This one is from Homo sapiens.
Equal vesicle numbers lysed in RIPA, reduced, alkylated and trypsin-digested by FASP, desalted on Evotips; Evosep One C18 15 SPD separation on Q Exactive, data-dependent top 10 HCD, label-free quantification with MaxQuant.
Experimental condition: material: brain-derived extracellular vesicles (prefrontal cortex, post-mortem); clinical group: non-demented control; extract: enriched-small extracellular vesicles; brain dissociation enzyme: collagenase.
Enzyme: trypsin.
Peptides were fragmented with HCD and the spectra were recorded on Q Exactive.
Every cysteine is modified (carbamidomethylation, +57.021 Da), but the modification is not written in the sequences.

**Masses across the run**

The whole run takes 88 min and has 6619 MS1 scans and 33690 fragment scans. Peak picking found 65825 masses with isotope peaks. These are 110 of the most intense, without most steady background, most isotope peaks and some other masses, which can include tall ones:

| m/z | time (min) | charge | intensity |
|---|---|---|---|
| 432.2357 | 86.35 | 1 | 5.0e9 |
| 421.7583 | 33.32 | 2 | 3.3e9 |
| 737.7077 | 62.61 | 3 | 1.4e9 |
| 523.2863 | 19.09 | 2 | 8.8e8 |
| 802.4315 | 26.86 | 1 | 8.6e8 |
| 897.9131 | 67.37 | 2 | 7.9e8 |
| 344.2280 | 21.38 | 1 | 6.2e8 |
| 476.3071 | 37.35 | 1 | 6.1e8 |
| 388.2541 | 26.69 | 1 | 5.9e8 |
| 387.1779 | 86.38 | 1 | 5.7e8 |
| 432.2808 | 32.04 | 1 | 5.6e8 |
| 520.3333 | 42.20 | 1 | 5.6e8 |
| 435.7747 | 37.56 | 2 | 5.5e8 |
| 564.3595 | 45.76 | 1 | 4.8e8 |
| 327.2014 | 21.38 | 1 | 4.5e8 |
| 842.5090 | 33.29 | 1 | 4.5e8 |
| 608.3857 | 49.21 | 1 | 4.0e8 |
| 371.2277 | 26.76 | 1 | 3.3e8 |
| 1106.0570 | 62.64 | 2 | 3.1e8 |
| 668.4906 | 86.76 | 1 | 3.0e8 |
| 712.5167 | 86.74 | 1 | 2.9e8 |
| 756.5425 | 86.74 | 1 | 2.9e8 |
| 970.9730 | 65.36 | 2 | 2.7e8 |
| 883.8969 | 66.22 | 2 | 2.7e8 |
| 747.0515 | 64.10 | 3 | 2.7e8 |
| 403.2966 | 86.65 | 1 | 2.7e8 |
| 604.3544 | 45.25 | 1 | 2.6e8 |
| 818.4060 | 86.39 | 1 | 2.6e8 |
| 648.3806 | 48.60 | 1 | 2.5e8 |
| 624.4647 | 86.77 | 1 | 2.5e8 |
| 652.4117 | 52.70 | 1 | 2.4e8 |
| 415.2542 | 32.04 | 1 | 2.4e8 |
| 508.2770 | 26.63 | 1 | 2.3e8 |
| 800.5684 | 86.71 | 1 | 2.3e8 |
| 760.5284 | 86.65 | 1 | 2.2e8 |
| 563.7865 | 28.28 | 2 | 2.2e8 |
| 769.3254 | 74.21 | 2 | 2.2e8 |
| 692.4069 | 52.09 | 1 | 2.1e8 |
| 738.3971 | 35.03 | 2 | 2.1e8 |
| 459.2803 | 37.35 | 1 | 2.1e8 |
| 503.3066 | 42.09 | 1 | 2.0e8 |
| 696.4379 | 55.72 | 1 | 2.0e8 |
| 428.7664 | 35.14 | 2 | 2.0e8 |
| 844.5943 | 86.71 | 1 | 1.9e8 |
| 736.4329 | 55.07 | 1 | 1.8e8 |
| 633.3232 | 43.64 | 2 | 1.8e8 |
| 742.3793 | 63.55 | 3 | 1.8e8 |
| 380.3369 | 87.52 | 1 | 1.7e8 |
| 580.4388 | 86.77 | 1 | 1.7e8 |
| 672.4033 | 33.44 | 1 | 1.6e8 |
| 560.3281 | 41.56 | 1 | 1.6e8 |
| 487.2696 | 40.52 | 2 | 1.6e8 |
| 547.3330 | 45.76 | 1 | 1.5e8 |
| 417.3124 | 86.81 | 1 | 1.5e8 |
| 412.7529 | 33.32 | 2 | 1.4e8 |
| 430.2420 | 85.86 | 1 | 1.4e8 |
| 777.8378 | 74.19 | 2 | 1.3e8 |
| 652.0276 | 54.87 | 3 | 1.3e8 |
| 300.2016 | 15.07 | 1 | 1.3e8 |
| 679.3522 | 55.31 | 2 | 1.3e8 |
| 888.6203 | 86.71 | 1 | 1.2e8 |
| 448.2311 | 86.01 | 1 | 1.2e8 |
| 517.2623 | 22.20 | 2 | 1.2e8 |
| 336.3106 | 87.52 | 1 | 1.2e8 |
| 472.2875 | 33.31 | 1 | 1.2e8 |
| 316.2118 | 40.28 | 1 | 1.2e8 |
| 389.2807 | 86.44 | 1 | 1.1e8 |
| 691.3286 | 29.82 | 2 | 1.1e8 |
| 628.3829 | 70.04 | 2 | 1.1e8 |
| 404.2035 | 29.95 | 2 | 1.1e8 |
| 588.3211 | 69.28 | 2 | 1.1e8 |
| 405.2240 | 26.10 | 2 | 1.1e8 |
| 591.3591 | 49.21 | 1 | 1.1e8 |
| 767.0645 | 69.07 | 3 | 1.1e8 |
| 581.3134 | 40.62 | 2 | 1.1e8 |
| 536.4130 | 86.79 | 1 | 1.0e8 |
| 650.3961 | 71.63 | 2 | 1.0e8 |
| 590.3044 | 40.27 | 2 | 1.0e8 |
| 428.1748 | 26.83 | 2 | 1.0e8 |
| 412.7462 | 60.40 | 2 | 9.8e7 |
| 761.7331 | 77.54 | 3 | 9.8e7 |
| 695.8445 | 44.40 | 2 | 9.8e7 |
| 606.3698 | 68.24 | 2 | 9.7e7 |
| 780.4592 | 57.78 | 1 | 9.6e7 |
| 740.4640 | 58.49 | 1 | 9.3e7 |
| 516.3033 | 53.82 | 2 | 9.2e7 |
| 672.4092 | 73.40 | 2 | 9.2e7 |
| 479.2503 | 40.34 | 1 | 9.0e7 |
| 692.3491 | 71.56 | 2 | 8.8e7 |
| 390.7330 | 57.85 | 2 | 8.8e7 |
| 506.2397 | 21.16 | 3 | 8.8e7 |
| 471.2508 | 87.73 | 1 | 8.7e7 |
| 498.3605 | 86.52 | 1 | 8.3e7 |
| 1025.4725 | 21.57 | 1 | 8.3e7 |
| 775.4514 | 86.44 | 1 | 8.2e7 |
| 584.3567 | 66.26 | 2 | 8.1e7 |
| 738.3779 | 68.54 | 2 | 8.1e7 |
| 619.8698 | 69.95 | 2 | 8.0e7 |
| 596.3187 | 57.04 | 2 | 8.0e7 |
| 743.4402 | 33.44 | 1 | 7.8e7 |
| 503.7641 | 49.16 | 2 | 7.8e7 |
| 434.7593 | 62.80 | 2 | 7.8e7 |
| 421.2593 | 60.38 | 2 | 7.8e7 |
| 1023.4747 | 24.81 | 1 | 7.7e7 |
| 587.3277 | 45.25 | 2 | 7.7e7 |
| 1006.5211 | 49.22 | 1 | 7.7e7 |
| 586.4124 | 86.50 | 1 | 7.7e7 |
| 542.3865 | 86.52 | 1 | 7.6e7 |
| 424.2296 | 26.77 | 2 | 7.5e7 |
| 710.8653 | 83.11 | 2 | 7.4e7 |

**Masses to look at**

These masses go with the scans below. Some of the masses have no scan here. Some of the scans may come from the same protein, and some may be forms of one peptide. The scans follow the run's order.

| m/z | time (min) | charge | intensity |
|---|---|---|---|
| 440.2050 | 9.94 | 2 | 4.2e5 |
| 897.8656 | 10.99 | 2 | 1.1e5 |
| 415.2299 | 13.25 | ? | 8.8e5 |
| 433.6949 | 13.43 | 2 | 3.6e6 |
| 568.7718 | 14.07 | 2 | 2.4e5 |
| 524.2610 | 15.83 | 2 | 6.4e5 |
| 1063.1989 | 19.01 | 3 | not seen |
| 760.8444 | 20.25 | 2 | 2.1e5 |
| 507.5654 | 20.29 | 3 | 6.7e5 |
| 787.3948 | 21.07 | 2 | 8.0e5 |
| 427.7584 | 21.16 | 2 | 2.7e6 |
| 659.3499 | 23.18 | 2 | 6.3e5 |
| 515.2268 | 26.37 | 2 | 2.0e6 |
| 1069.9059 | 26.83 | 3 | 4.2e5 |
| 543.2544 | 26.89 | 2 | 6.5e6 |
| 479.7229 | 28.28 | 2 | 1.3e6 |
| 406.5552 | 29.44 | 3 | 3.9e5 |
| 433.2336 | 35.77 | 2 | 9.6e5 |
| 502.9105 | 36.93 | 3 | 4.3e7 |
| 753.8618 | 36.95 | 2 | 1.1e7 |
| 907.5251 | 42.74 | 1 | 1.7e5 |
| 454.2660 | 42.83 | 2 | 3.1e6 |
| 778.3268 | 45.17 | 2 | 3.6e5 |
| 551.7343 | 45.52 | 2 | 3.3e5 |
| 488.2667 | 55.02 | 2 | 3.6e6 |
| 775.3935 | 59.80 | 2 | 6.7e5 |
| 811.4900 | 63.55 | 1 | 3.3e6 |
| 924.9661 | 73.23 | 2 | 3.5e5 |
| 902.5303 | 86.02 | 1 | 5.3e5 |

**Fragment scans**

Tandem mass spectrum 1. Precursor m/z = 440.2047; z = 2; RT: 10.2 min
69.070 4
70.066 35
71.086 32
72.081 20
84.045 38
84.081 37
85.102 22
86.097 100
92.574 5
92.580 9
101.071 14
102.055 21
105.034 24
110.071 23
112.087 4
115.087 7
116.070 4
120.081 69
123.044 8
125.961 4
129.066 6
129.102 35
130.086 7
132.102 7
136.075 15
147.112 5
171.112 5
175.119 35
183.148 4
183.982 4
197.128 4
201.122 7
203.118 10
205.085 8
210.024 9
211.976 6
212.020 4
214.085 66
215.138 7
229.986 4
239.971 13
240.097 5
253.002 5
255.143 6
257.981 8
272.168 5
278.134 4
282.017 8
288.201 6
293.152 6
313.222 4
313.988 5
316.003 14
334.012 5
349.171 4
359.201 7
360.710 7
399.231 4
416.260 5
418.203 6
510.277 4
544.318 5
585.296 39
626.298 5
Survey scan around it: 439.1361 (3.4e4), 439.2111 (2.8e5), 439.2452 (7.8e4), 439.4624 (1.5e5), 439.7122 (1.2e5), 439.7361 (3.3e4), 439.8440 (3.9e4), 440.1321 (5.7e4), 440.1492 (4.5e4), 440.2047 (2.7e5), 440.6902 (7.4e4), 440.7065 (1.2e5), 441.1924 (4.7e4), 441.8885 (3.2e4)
First choice: FM(+15.99)PESPR (confidence 0.98)
Source protein: Synaptic vesicle glycoprotein 2B (SV2B, Q7L1I2) (or a close relative)
Peak assignments:
70.066 immonium P
84.045 immonium E-H2O
102.055 immonium E
112.087 immonium R-NH3
120.081 immonium F
175.119 y1
255.143 y2-NH3
272.168 y2
293.152 y5++
359.201 y3
585.296 y5

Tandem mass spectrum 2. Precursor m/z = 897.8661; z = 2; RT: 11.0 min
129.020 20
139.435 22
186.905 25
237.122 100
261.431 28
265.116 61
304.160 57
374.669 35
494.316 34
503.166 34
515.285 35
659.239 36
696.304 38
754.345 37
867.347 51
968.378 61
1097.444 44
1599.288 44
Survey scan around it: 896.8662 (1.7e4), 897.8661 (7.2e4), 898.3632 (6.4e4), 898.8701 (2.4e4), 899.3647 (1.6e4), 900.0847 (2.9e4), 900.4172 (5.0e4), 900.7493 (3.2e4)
First choice: TYTDAM(+15.99)QTYNGNDER (confidence 0.60)
Source protein: Tetraspanin-7 (TSPAN7, P41732), if the peptide is right
Peak assignments:
237.122 a2
265.116 b2
304.160 y2
867.347 y7

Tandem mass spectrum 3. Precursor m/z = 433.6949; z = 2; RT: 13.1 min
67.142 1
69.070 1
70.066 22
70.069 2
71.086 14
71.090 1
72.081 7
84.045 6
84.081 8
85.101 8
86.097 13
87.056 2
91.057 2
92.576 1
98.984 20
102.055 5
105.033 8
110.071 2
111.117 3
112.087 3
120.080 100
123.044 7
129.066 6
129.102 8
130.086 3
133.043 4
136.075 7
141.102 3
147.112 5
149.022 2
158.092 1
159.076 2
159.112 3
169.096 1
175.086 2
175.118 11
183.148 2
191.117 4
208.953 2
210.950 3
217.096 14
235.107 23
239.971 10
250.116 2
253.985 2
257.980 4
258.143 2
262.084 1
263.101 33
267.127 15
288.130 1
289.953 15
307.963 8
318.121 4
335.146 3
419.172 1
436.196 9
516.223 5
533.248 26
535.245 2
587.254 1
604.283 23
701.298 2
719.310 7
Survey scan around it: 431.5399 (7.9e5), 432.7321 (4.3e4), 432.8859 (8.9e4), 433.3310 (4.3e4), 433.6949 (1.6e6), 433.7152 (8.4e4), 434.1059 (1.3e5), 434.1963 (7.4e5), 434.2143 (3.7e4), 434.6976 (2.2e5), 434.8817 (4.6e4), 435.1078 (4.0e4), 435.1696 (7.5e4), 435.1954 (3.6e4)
First choice: FDAPTCR (confidence 0.99)
Source protein: Synaptophysin (SYP, P08247)
Peak assignments:
70.066 immonium P
112.087 immonium R-NH3
120.080 immonium F
133.043 immonium C(cam)
141.102 internal-AP-CO
158.092 y1-NH3
169.096 internal-AP
175.118 y1
235.107 a2
262.084 internal-TC
263.101 b2
267.127 y4++
318.121 y2-NH3
335.146 y2
419.172 y3-NH3
436.196 y3
516.223 y4-NH3
533.248 y4
587.254 y5-NH3
604.283 y5
701.298 y6-H2O
719.310 y6

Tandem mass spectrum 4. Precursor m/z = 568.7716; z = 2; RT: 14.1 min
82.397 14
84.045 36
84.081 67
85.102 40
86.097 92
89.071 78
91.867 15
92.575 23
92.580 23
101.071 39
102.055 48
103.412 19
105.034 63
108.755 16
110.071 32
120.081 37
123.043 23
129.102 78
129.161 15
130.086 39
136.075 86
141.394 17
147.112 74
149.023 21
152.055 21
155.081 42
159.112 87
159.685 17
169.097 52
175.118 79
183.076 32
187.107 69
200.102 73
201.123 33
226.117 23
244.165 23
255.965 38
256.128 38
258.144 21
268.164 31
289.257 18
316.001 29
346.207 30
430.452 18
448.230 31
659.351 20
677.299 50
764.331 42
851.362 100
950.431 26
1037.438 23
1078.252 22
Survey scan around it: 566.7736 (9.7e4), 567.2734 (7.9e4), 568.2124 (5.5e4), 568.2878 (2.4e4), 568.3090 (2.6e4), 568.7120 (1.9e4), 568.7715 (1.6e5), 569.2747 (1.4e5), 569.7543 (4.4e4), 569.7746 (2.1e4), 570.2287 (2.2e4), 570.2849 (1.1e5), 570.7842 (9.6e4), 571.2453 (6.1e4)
First choice: VSVSSGGDCIR (confidence 0.99)
Source protein: Laminin subunit alpha-2 (LAMA2, P24043)
Peak assignments:
86.097 immonium L/I
159.112 a2
169.097 b2-H2O
175.118 y1
187.107 b2
268.164 b3-H2O
448.230 y3
677.299 y6
764.331 y7
851.362 y8
950.431 y9

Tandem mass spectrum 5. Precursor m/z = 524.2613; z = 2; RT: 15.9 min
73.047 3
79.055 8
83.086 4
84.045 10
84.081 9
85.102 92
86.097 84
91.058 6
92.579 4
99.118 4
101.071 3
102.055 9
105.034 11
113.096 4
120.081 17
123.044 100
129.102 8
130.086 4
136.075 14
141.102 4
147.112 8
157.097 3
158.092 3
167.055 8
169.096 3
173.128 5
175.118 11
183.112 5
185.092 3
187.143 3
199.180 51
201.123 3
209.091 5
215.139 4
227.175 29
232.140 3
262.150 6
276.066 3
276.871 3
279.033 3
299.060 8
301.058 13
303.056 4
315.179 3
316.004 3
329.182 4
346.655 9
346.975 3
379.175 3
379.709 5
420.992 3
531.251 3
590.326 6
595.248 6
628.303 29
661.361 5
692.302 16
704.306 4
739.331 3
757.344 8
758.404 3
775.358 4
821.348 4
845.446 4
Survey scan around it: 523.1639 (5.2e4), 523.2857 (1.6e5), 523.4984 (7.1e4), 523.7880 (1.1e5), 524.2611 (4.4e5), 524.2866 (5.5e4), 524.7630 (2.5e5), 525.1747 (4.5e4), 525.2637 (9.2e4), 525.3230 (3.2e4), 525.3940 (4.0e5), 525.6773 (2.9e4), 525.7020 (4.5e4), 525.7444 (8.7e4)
First choice: LLEPSEM(+15.99)GR (confidence 0.80)
Source protein: V-type proton ATPase 116 kDa subunit a 1 (ATP6V0A1, Q93050), if the peptide is right
Peak assignments:
84.045 immonium E-H2O
86.097 immonium L/I
102.055 immonium E
158.092 y1-NH3
175.118 y1
199.180 a2
227.175 b2
232.140 y2
315.179 y3-CH4SO
346.655 y6++
379.175 y3
531.251 y5-CH4SO
595.248 y5
628.303 y6-CH4SO
692.302 y6
757.344 y7-CH4SO
821.348 y7

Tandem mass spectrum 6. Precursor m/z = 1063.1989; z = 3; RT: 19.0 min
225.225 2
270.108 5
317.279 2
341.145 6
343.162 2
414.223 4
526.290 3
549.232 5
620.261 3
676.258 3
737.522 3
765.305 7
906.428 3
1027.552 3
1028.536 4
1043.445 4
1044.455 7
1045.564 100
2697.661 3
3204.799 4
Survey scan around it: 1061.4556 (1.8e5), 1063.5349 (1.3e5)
First choice: N(+0.98)KDHGMLSAAASLGM(+15.99)ILLWDVDGGLTQIDK with an M+1 precursor (confidence 0.40)
Source protein: 26S proteasome non-ATPase regulatory subunit 2 (PSMD2, Q13200), if the peptide is right
Peak assignments:
341.145 b3-H2O
343.162 internal-DGGL
1027.552 y10-H2O
1028.536 y10-NH3
1045.564 y10

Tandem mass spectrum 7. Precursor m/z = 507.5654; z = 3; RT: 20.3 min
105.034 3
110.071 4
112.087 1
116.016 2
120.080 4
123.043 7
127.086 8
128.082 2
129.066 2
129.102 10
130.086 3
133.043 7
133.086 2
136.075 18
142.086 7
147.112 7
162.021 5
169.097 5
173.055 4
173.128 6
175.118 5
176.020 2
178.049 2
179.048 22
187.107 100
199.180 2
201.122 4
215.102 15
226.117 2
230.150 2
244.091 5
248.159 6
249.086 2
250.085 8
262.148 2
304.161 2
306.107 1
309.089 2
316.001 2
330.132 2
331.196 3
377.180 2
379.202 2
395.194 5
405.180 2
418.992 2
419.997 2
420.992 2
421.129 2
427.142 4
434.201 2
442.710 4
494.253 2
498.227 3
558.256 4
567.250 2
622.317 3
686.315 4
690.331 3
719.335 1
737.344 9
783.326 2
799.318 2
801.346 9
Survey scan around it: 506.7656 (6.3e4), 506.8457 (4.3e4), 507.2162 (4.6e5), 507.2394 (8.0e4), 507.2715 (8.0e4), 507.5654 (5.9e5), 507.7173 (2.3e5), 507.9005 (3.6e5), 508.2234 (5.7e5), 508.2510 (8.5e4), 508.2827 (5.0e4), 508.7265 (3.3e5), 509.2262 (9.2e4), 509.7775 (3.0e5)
First choice: KDHADVSNQLYAC (confidence 0.85)
Source protein: V-type proton ATPase subunit B, brain isoform (ATP6V1B2, P21281)
Peak assignments:
110.071 immonium H
133.043 immonium C(cam)
136.075 immonium Y
179.048 y1
226.117 b2-H2O
250.085 y2
377.180 b7++
434.201 b8++
498.227 b9++
567.250 b5

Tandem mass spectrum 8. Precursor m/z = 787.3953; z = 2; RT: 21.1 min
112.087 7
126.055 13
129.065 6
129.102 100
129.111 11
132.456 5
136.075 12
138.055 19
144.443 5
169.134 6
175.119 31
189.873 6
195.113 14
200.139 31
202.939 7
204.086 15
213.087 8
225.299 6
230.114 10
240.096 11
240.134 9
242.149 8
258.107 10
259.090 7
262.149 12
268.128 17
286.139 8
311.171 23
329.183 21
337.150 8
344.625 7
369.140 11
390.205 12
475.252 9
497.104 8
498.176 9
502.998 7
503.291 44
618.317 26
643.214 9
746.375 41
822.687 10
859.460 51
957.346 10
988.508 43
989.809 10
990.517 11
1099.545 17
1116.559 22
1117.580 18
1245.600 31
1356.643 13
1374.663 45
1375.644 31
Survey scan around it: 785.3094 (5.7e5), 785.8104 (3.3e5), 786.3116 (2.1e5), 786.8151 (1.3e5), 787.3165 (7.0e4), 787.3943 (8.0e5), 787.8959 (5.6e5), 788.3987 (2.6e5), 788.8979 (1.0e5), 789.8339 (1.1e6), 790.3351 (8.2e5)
First choice: AKEEQELQDIQSR (confidence 0.99)
Source protein: Isoform 4 of Neuronal membrane glycoprotein M6-b (GPM6B, Q13491-4)
Peak assignments:
112.087 immonium R-NH3
129.111 immonium R
175.119 y1
200.139 b2
230.114 internal-EQ-CO
240.096 internal-EQ-H2O
242.149 internal-LQ
258.107 internal-EQ
259.090 internal-EE
262.149 y2
311.171 b3-H2O
329.183 b3
390.205 y3
503.291 y4
618.317 y5
746.375 y6
859.460 y7
988.508 y8
1099.545 y9-NH3
1116.559 y9
1245.600 y10
1356.643 y11-H2O

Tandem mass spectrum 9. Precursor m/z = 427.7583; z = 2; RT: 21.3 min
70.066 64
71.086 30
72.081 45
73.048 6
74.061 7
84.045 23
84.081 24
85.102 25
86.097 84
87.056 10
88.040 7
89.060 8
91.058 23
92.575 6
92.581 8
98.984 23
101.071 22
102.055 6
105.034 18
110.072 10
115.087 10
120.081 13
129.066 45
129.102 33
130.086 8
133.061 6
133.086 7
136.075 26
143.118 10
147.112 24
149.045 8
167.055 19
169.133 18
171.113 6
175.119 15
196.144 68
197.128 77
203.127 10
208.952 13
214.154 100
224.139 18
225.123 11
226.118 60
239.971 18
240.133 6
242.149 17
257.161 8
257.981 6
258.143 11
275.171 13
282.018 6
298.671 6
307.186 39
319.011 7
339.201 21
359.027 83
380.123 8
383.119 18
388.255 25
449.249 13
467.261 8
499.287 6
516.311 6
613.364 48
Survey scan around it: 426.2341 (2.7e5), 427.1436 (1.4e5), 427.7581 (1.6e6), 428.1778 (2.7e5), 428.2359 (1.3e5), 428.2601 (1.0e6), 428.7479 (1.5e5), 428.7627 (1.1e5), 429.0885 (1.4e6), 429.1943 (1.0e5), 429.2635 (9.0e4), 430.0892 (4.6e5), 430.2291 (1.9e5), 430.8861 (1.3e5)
First choice: QIPQIQK (confidence 0.98)
Source protein: Sodium/potassium-transporting ATPase subunit beta-1 (ATP1B1, P05026)
Peak assignments:
70.066 immonium P
84.045 immonium Q-NH3
84.081 immonium K-NH3
86.097 immonium L/I
101.071 a1
129.102 y1-H2O
130.086 y1-NH3
147.112 y1
214.154 a2
224.139 b2-H2O
225.123 b2-NH3
242.149 b2
257.161 y2-H2O
258.143 y2-NH3
275.171 y2
298.671 y5-NH3++
307.186 y5++
339.201 b3
388.255 y3
449.249 b4-H2O
467.261 b4
499.287 y4-NH3
516.311 y4
613.364 y5

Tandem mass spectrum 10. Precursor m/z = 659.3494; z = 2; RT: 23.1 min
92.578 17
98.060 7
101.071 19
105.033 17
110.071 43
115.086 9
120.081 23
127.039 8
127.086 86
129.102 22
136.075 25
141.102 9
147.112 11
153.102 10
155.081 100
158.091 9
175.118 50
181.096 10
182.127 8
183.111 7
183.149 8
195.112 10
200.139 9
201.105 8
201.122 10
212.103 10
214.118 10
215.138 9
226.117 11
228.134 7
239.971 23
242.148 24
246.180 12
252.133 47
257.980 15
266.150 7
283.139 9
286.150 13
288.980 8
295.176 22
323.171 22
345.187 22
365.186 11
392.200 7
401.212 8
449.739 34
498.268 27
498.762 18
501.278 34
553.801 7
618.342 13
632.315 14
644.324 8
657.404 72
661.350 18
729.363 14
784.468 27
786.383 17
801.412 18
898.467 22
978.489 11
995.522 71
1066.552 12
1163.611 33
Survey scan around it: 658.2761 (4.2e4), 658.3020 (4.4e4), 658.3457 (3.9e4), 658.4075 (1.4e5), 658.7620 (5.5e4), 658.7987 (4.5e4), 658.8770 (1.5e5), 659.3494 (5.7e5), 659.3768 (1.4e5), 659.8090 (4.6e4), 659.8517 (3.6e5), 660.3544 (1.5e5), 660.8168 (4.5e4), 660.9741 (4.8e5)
First choice: GPPAPPPNLTSNR (confidence 0.99)
Source protein: Vesicle-associated membrane protein 2 (VAMP2, P63027)
Peak assignments:
127.086 a2
155.081 b2
158.091 y1-NH3
175.118 y1
195.112 internal-PP
200.139 internal-NL-CO
212.103 internal-PN
215.138 internal-LT
228.134 internal-NL
252.133 b3
266.150 internal-PPA
295.176 a4
323.171 b4
401.212 y7++
449.739 y8++
498.268 y9++
801.412 y7
898.467 y8
978.489 y9-NH3
995.522 y9
1066.552 y10
1163.611 y11

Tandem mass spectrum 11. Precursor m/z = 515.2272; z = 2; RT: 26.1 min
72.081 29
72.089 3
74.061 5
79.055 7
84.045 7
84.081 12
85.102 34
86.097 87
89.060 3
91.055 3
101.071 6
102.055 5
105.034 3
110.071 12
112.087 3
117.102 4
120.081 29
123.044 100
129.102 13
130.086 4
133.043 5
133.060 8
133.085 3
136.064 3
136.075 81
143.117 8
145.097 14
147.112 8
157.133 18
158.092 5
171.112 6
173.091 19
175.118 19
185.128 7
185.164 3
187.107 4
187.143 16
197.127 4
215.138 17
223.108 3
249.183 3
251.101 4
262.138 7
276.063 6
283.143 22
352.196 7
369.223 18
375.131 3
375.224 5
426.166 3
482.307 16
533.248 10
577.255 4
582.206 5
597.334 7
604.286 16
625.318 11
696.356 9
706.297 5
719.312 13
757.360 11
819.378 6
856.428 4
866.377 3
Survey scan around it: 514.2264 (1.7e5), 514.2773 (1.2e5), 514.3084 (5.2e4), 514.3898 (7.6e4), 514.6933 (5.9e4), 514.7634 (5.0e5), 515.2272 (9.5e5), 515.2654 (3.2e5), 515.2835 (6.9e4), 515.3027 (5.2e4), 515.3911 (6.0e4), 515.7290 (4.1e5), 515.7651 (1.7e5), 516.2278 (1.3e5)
Against scan 3, the neutral mass is about 163.06 Da heavier. Shared peaks include that scan's y1, y4, y5 and y6. Moved by the same mass: that scan's b2 to 426.166 (b3 here).
First choice: YFDAPTCR (confidence 0.85)
Source protein: Synaptophysin (SYP, P08247)
Peak assignments:
74.061 immonium T
112.087 immonium R-NH3
120.081 immonium F
133.043 immonium C(cam)
136.075 immonium Y
158.092 y1-NH3
175.118 y1
283.143 a2
426.166 b3
533.248 y4
604.286 y5
719.312 y6
866.377 y7

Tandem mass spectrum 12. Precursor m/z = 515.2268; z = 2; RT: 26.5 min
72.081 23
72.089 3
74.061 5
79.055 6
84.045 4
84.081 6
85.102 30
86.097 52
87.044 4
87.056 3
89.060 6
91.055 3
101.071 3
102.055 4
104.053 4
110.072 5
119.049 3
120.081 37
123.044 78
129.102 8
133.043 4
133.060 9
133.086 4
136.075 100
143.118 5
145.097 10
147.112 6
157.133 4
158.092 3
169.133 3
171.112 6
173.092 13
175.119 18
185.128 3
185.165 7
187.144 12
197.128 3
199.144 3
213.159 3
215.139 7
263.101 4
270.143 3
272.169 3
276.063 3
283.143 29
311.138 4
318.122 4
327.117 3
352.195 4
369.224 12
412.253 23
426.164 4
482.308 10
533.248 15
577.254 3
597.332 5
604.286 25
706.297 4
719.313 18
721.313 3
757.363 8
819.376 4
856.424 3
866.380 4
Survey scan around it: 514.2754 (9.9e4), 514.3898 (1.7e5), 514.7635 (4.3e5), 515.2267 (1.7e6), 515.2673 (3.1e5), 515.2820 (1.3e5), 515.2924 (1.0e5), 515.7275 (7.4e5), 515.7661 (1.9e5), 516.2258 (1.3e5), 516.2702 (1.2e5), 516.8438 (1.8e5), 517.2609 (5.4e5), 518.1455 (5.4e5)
The same precursor as scan 11 and at about the same time. Recurring here: scan 11's b3, y1, y4, y5, y6 and y7.
First choice: YFDAPTCR (confidence 0.98)
Source protein: Synaptophysin (SYP, P08247)
Peak assignments:
74.061 immonium T
120.081 immonium F
133.043 immonium C(cam)
136.075 immonium Y
158.092 y1-NH3
175.119 y1
270.143 internal-APT
283.143 a2
311.138 b2
318.122 y2-NH3
426.164 b3
533.248 y4
604.286 y5
719.313 y6
866.380 y7

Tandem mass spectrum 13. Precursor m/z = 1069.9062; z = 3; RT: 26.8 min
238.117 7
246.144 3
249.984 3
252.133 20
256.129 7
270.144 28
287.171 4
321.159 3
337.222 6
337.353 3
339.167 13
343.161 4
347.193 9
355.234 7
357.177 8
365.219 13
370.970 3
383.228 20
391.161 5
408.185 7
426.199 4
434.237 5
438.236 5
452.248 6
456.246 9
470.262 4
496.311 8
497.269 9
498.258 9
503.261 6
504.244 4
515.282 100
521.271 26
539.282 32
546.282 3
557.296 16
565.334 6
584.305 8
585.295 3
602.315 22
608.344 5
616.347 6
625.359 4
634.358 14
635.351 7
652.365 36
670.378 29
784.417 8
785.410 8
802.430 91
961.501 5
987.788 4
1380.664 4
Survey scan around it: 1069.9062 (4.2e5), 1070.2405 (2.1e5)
First choice: YIYVADILAHEIHVLEKHTNMNLTQLK with an M+1 precursor (confidence 0.45) / LPLPSPALEYTLGSRLANGLGREEAVAEGAR (confidence 0.15)
Source protein: Serum paraoxonase/arylesterase 2 (PON2, Q15165), if the peptide is right
Peak assignments (first sequence):
521.271 b4-H2O
539.282 b4
785.410 y13++
961.501 y8

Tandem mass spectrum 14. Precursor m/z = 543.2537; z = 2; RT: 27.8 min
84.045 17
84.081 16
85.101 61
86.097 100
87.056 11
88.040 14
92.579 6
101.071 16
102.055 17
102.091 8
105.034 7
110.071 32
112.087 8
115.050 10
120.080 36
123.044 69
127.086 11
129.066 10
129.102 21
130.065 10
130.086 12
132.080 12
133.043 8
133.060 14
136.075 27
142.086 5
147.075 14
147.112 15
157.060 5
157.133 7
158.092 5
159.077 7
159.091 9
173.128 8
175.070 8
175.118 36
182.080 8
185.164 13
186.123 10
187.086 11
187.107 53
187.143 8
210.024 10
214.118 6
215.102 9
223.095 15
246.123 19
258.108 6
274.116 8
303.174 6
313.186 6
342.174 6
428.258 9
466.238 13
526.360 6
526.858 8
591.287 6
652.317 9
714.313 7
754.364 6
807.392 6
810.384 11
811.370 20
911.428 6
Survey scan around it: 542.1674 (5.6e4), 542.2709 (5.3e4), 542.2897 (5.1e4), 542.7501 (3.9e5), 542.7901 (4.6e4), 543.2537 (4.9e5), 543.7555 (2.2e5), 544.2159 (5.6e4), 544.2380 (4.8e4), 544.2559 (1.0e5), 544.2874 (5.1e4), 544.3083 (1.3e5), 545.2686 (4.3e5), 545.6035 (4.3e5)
First choice: SSTGTWYQR (confidence 0.90)
Source protein: Synaptic vesicle glycoprotein 2B (SV2B, Q7L1I2)
Peak assignments:
84.045 immonium Q-NH3
101.071 immonium Q
112.087 immonium R-NH3
136.075 immonium Y
147.075 a2
157.060 b2-H2O
158.092 y1-NH3
159.091 immonium W
175.070 b2
175.118 y1
258.108 b3-H2O
303.174 y2
466.238 y3
652.317 y4
810.384 y6
911.428 y7

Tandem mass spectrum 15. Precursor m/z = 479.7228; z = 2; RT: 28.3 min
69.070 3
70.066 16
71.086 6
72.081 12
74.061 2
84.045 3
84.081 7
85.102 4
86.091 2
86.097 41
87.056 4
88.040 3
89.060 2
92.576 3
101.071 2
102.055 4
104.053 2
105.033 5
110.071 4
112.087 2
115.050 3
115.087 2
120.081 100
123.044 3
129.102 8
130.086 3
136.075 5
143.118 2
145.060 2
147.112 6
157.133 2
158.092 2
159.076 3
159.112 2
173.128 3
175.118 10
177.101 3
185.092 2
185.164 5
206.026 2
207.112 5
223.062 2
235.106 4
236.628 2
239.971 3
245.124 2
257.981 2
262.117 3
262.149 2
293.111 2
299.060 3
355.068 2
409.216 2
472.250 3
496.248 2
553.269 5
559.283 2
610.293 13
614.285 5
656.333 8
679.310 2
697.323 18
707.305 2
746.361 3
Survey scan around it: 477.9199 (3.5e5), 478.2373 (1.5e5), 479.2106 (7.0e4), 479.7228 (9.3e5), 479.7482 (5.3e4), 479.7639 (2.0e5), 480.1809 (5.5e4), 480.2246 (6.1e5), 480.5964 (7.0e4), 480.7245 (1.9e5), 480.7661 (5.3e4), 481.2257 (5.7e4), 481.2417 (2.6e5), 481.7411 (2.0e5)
First choice: GGFSGGSFSR (confidence 0.99)
Source protein: Keratin, type I cytoskeletal 10 (KRT10, P13645) (or a close relative), a common contaminant
Peak assignments:
87.056 a2
112.087 immonium R-NH3
115.050 b2
120.081 immonium F
145.060 internal-SG
158.092 y1-NH3
175.118 y1
207.112 internal-FS-CO
235.106 internal-FS
245.124 y2-NH3
262.117 b3
262.149 y2
409.216 y3
496.248 y4
553.269 y5
610.293 y6
679.310 y7-H2O
697.323 y7

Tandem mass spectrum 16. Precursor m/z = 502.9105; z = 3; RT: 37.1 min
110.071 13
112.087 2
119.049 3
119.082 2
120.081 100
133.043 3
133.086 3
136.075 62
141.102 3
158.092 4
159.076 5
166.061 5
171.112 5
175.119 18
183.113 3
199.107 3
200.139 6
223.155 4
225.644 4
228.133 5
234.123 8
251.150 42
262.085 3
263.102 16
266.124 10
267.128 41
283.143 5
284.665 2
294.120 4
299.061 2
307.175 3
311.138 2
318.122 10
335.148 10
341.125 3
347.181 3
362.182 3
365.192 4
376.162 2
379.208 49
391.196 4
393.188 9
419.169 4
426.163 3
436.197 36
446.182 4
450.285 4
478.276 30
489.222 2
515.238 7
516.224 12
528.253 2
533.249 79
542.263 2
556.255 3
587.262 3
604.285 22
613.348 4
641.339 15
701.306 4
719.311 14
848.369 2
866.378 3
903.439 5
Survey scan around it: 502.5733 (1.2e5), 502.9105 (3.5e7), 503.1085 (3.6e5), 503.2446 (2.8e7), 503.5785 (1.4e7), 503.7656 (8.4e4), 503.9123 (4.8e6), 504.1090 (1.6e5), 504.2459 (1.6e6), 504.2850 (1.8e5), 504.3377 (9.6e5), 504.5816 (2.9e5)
Relative to scan 11, this peptide measures about 477.27 Da heavier. The peaks in common include that scan's y1, y4, y5, y6 and y7. Shifted by that mass: that scan's b3 to 903.439 (b7 here).
First choice: LHQVYFDAPTCR (confidence 0.99)
Source protein: Synaptophysin (SYP, P08247)
Peak assignments:
110.071 immonium H
112.087 immonium R-NH3
120.081 immonium F
133.043 immonium C(cam)
136.075 immonium Y
158.092 y1-NH3
171.112 internal-PT-CO
175.119 y1
199.107 internal-PT
200.139 internal-QV-CO
223.155 a2
228.133 internal-QV
251.150 b2
262.085 internal-TC
263.102 internal-FD
266.124 internal-HQ
267.128 y4++
283.143 internal-YF-CO
311.138 internal-YF
318.122 y2-NH3
335.148 y2
362.182 b3-NH3
365.192 internal-HQV
379.208 b3
391.196 internal-QVY
419.169 y3-NH3
426.163 internal-YFD
436.197 y3
450.285 a4
478.276 b4
515.238 y4-H2O
516.224 y4-NH3
528.253 internal-HQVY
533.249 y4
587.262 y5-NH3
604.285 y5
613.348 a5
641.339 b5
701.306 y6-H2O
719.311 y6
848.369 y7-H2O
866.378 y7
903.439 b7

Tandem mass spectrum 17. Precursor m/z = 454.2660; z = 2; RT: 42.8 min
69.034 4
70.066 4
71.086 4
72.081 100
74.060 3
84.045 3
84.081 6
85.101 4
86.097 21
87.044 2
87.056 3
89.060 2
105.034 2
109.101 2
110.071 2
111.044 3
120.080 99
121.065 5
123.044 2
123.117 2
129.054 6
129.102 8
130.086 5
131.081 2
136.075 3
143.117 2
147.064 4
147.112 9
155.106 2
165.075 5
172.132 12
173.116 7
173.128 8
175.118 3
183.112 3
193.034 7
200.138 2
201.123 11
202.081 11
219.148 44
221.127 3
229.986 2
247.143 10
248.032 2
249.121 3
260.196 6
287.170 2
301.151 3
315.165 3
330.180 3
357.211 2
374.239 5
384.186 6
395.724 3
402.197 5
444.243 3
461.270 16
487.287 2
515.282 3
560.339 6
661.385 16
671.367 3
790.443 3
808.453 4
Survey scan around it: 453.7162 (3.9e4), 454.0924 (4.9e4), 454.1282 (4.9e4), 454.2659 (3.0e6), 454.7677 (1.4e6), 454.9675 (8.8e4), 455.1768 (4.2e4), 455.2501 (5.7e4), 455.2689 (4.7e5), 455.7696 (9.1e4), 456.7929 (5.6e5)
First choice: VFTVSNIK (confidence 0.99)
Source protein: Synaptic vesicle glycoprotein 2B (SV2B, Q7L1I2)
Peak assignments:
72.081 immonium V
74.060 immonium T
84.081 immonium K-NH3
86.097 immonium L/I
87.056 immonium N
120.080 immonium F
129.102 y1-H2O
130.086 y1-NH3
147.112 y1
173.128 internal-TV-CO
183.112 internal-TV-H2O
201.123 internal-TV
202.081 internal-SN
219.148 a2
221.127 internal-FT-CO
247.143 b2
249.121 internal-FT
260.196 y2
301.151 internal-VSN
315.165 internal-SNI
330.180 b3-H2O
357.211 y3-NH3
374.239 y3
395.724 y7-H2O++
402.197 internal-TVSN
444.243 y4-NH3
461.270 y4
560.339 y5
661.385 y6
790.443 y7-H2O
808.453 y7

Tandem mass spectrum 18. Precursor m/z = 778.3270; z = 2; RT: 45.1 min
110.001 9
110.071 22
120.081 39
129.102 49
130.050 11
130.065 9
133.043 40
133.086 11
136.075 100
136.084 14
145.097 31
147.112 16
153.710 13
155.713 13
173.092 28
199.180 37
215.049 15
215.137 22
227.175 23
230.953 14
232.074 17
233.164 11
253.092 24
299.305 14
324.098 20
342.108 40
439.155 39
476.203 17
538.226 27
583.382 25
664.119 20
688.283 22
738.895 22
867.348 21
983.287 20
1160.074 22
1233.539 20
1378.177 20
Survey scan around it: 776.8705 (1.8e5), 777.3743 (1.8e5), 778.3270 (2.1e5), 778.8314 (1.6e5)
First choice: DHADVSNQLYACY (confidence 0.80)
Source protein: V-type proton ATPase subunit B, brain isoform (ATP6V1B2, P21281), if the peptide is right
Peak assignments:
110.071 immonium H
133.043 immonium C(cam)
136.075 immonium Y
253.092 b2
324.098 y2-H2O
342.108 y2
439.155 b4
538.226 b5
867.348 b8

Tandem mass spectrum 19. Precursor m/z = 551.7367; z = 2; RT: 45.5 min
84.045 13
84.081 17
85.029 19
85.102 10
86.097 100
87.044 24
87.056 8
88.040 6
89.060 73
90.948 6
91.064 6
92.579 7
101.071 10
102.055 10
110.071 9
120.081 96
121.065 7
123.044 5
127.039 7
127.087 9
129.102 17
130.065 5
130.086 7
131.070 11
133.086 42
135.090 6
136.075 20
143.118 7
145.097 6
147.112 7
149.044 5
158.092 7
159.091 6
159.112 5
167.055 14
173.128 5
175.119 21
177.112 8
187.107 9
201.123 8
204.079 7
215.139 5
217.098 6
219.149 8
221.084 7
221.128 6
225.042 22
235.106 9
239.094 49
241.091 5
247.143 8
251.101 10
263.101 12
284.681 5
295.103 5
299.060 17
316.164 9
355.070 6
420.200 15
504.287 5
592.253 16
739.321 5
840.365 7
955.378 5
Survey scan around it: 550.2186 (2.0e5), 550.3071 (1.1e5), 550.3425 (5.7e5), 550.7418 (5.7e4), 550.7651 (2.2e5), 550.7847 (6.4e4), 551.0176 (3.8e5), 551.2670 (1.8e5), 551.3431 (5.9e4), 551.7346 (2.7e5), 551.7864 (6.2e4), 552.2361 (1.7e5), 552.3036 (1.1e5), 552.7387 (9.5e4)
First choice: FDTFGDGMGR (confidence 0.99)
Source protein: Metabotropic glutamate receptor 3 (GRM3, Q14832)
Peak assignments:
88.040 immonium D
120.081 immonium F
158.092 y1-NH3
175.119 y1
235.106 a2
263.101 b2
420.200 y4
592.253 y6
739.321 y7
840.365 y8
955.378 y9

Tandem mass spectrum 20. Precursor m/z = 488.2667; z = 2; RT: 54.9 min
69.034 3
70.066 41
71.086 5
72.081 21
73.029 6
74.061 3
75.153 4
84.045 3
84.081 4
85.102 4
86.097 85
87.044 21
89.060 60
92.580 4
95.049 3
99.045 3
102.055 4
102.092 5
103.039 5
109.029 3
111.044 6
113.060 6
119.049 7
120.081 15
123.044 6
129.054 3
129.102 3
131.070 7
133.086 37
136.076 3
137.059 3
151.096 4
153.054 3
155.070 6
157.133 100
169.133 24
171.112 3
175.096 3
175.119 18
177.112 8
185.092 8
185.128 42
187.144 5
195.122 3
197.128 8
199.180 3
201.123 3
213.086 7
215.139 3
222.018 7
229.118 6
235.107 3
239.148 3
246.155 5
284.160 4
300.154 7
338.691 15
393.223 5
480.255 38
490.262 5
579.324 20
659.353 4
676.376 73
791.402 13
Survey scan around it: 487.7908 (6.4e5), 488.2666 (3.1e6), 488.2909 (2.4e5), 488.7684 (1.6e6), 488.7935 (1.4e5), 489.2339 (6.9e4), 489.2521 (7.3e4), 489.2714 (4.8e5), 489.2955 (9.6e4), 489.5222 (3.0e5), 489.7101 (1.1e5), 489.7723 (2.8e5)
First choice: ALDPVSFAR (confidence 0.99)
Source protein: Synaptogyrin-3 (SYNGR3, O43761)
Peak assignments:
70.066 immonium P
72.081 immonium V
86.097 immonium L/I
120.081 immonium F
157.133 a2
169.133 internal-PV-CO
175.119 y1
185.092 internal-DP-CO
185.128 b2
197.128 internal-PV
201.123 internal-LD-CO
213.086 internal-DP
229.118 internal-LD
235.107 internal-SF
246.155 y2
284.160 internal-PVS
300.154 b3
338.691 y6++
393.223 y3
480.255 y4
579.324 y5
659.353 y6-NH3
676.376 y6
791.402 y7

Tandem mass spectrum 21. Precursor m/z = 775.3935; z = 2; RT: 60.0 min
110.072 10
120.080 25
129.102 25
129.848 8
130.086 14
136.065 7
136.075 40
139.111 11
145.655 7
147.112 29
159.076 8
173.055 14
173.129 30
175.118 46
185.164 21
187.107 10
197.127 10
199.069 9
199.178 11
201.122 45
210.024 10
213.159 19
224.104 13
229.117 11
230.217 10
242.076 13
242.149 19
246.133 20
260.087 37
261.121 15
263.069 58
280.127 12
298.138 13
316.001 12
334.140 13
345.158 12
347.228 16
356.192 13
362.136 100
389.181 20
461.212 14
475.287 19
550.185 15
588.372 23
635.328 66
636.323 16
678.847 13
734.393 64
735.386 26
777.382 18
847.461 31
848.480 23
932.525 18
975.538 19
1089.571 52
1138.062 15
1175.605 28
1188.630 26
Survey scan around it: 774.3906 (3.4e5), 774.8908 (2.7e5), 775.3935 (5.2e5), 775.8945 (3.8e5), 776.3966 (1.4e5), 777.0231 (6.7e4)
First choice: M(+15.99)DVVNQLVAGGQFR (confidence 0.99)
Source protein: Synaptophysin (SYP, P08247)
Peak assignments:
120.080 immonium F
175.118 y1
199.069 b2-CH4SO
263.069 b2
298.138 b3-CH4SO
334.140 a3
356.192 internal-NQL
362.136 b3
461.212 b4
635.328 y6
734.393 y7
975.538 y9
1089.571 y10
1188.630 y11

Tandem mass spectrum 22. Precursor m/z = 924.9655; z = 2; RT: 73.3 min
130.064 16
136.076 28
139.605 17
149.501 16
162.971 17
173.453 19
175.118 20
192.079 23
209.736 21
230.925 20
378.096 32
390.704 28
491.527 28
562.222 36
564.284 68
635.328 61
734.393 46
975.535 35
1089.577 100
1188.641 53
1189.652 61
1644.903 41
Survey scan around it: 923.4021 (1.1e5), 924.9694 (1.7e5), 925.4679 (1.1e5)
Against scan 21, this peptide measures about 299.14 Da heavier. Shared peaks include that scan's y1, y6, y7, y9, y10 and y11. Shifted by that mass: scan 21's b2 to 562.222 (b5 here).
First choice: LADM(+15.99)DVVNQLVAGGQFR (confidence 0.99)
Source protein: Synaptophysin (SYP, P08247)
Peak assignments:
175.118 y1
378.096 internal-DM(+15.99)D
562.222 b5
564.284 y5
635.328 y6
734.393 y7
975.535 y9
1089.577 y10
1188.641 y11
1189.652 y11 isotope

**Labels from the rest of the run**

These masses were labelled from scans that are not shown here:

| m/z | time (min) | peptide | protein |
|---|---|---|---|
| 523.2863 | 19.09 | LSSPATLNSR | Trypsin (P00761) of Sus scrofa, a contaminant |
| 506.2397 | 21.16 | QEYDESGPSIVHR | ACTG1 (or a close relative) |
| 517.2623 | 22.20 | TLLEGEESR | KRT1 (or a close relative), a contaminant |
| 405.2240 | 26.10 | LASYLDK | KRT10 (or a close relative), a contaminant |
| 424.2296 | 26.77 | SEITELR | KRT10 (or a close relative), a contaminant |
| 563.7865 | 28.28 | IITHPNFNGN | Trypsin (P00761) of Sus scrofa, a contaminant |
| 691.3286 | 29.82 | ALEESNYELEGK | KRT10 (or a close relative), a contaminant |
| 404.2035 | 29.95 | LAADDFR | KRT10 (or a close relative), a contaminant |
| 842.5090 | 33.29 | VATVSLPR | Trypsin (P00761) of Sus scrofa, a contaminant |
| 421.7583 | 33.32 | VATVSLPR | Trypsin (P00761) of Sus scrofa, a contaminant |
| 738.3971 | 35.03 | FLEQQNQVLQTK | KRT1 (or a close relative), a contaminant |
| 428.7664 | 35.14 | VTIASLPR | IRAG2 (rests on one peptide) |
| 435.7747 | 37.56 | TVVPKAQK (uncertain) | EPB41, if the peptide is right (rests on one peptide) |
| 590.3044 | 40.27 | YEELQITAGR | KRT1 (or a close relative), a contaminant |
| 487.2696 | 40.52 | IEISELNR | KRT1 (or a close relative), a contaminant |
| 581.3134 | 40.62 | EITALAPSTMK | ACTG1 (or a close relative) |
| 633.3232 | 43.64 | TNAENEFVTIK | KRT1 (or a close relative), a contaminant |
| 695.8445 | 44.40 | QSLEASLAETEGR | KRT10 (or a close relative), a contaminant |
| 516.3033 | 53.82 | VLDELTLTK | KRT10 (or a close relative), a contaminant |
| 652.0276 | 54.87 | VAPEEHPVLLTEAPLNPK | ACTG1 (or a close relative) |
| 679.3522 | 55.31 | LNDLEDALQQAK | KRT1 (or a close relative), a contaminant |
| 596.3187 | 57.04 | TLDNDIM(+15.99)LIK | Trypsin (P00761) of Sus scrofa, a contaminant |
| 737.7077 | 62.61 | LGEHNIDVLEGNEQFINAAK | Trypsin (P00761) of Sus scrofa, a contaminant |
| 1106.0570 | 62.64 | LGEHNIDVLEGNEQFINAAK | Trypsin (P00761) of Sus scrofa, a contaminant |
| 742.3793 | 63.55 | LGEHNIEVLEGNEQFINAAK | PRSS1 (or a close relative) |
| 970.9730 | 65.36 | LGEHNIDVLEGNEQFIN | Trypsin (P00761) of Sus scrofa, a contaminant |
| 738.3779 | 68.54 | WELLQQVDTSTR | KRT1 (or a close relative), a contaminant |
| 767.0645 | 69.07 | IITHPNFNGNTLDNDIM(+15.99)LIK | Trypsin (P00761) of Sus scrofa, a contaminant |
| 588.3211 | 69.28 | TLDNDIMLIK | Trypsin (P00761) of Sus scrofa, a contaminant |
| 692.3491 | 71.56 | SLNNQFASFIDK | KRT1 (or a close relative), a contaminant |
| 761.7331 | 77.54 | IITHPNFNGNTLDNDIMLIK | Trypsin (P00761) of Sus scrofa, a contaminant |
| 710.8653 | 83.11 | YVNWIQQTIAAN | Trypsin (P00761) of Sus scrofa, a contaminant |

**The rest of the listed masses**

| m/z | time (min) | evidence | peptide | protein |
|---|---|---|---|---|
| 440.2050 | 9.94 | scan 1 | FM(+15.99)PESPR | SV2B (or a close relative) |
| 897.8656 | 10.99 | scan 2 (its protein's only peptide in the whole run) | TYTDAM(+15.99)QTYNGNDER (uncertain) | TSPAN7, if the peptide is right (rests on one peptide) |
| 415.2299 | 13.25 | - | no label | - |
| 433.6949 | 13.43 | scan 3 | FDAPTCR | SYP |
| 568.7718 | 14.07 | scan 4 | VSVSSGGDCIR | LAMA2 |
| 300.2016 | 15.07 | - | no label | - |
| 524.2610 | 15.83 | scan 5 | LLEPSEM(+15.99)GR (uncertain) | ATP6V0A1, if the peptide is right |
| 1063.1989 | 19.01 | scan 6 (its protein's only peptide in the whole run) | N(+0.98)KDHGMLSAAASLGM(+15.99)ILLWDVDGGLTQIDK with an M+1 precursor (only a guess) | PSMD2, if the peptide is right (rests on one peptide) |
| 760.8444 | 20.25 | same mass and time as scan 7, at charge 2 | KDHADVSNQLYAC | ATP6V1B2 |
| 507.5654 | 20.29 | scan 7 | KDHADVSNQLYAC | ATP6V1B2 |
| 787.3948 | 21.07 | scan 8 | AKEEQELQDIQSR | GPM6B |
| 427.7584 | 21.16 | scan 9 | QIPQIQK | ATP1B1 |
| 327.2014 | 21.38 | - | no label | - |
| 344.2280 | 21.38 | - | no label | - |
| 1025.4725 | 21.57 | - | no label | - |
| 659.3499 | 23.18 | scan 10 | GPPAPPPNLTSNR | VAMP2 |
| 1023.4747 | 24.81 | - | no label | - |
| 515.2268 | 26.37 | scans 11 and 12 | YFDAPTCR | SYP |
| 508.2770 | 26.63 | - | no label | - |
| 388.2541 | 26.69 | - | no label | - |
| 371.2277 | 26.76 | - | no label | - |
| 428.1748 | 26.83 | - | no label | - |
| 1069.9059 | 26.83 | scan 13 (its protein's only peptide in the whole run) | YIYVADILAHEIHVLEKHTNMNLTQLK with an M+1 precursor (only a guess) | PON2, if the peptide is right (rests on one peptide) |
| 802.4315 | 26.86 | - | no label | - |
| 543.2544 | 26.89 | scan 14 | SSTGTWYQR | SV2B |
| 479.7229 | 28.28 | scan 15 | GGFSGGSFSR | KRT10 (or a close relative), a contaminant |
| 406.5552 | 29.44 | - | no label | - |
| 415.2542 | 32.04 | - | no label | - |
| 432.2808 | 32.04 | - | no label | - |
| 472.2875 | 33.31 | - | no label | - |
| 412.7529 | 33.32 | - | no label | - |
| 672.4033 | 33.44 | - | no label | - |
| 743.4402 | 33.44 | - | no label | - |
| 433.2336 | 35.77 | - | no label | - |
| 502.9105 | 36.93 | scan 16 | LHQVYFDAPTCR | SYP |
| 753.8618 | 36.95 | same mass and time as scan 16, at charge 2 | LHQVYFDAPTCR | SYP |
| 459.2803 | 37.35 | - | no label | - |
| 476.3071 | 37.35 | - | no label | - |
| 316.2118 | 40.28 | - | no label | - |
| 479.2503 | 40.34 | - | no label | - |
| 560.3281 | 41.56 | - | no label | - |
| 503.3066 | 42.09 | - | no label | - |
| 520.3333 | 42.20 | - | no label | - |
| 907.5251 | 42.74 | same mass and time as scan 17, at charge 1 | VFTVSNIK | SV2B |
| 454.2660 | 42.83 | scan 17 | VFTVSNIK | SV2B |
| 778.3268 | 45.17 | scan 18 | DHADVSNQLYACY (uncertain) | ATP6V1B2, if the peptide is right |
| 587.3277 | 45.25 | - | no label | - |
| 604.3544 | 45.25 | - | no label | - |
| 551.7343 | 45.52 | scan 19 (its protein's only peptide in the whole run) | FDTFGDGMGR | GRM3 (rests on one peptide) |
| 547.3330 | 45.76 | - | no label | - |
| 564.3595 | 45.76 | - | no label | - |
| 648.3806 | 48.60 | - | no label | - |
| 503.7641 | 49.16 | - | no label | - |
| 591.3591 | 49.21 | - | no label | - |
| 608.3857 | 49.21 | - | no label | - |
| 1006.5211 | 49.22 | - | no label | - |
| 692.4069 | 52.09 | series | probably a PEG-type polymer or detergent, one of a series 44.026 Da apart in neutral mass | - |
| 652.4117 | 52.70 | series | probably a PEG-type polymer or detergent, one of a series 44.026 Da apart in neutral mass | - |
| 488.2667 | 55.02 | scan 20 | ALDPVSFAR | SYNGR3 |
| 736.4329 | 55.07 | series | probably a PEG-type polymer or detergent, one of a series 44.026 Da apart in neutral mass | - |
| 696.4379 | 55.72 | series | probably a PEG-type polymer or detergent, one of a series 44.026 Da apart in neutral mass | - |
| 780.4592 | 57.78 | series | probably a PEG-type polymer or detergent, one of a series 44.026 Da apart in neutral mass | - |
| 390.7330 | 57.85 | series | probably a PEG-type polymer or detergent, one of a series 44.026 Da apart in neutral mass | - |
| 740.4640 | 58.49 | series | probably a PEG-type polymer or detergent, one of a series 44.026 Da apart in neutral mass | - |
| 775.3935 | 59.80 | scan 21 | M(+15.99)DVVNQLVAGGQFR | SYP |
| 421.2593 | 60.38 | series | probably a PEG-type polymer or detergent, one of a series 44.026 Da apart in neutral mass | - |
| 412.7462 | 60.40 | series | probably a PEG-type polymer or detergent, one of a series 44.026 Da apart in neutral mass | - |
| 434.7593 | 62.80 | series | probably a PEG-type polymer or detergent, one of a series 44.026 Da apart in neutral mass | - |
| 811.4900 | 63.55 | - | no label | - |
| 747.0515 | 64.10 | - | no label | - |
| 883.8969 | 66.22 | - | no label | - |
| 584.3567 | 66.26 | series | probably a PEG-type polymer or detergent, one of a series 44.026 Da apart in neutral mass | - |
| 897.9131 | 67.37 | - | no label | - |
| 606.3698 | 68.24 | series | probably a PEG-type polymer or detergent, one of a series 44.026 Da apart in neutral mass | - |
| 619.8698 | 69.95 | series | probably a PEG-type polymer or detergent, one of a series 44.026 Da apart in neutral mass | - |
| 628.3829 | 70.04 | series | probably a PEG-type polymer or detergent, one of a series 44.026 Da apart in neutral mass | - |
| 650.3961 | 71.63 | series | probably a PEG-type polymer or detergent, one of a series 44.026 Da apart in neutral mass | - |
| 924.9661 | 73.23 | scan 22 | LADM(+15.99)DVVNQLVAGGQFR | SYP |
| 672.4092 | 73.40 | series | probably a PEG-type polymer or detergent, one of a series 44.026 Da apart in neutral mass | - |
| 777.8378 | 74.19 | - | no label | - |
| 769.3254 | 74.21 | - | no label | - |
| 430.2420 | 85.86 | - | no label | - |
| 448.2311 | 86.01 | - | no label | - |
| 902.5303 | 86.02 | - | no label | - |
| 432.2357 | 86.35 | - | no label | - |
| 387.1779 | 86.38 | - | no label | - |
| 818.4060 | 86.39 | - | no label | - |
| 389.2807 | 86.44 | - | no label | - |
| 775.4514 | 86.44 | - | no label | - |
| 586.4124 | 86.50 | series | probably a PEG-type polymer or detergent, one of a series 44.026 Da apart in neutral mass | - |
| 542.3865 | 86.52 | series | probably a PEG-type polymer or detergent, one of a series 44.026 Da apart in neutral mass | - |
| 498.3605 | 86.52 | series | probably a PEG-type polymer or detergent, one of a series 44.026 Da apart in neutral mass | - |
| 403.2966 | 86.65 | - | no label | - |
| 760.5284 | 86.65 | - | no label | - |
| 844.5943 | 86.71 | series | probably a PEG-type polymer or detergent, one of a series 44.026 Da apart in neutral mass | - |
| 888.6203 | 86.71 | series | probably a PEG-type polymer or detergent, one of a series 44.026 Da apart in neutral mass | - |
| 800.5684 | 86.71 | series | probably a PEG-type polymer or detergent, one of a series 44.026 Da apart in neutral mass | - |
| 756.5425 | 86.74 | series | probably a PEG-type polymer or detergent, one of a series 44.026 Da apart in neutral mass | - |
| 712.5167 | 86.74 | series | probably a PEG-type polymer or detergent, one of a series 44.026 Da apart in neutral mass | - |
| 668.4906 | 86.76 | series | probably a PEG-type polymer or detergent, one of a series 44.026 Da apart in neutral mass | - |
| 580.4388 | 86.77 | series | probably a PEG-type polymer or detergent, one of a series 44.026 Da apart in neutral mass | - |
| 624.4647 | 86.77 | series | probably a PEG-type polymer or detergent, one of a series 44.026 Da apart in neutral mass | - |
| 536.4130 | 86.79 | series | probably a PEG-type polymer or detergent, one of a series 44.026 Da apart in neutral mass | - |
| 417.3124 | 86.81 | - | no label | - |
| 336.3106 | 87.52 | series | probably a PEG-type polymer or detergent, one of a series 44.026 Da apart in neutral mass | - |
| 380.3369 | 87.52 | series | probably a PEG-type polymer or detergent, one of a series 44.026 Da apart in neutral mass | - |
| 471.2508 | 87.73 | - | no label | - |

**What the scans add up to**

- Scans 1, 14 and 17: 3 peptides of Synaptic vesicle glycoprotein 2B (SV2B, Q7L1I2). These scans cover residues 296-302, 334-341 and 354-362 of its 683 residues. 1 of the peptides could also come from a close relative.
- Scans 3, 11, 12, 16, 21 and 22: 5 peptides of Synaptophysin (SYP, P08247). These scans cover residues 4-20 and 77-88 of its 313 residues.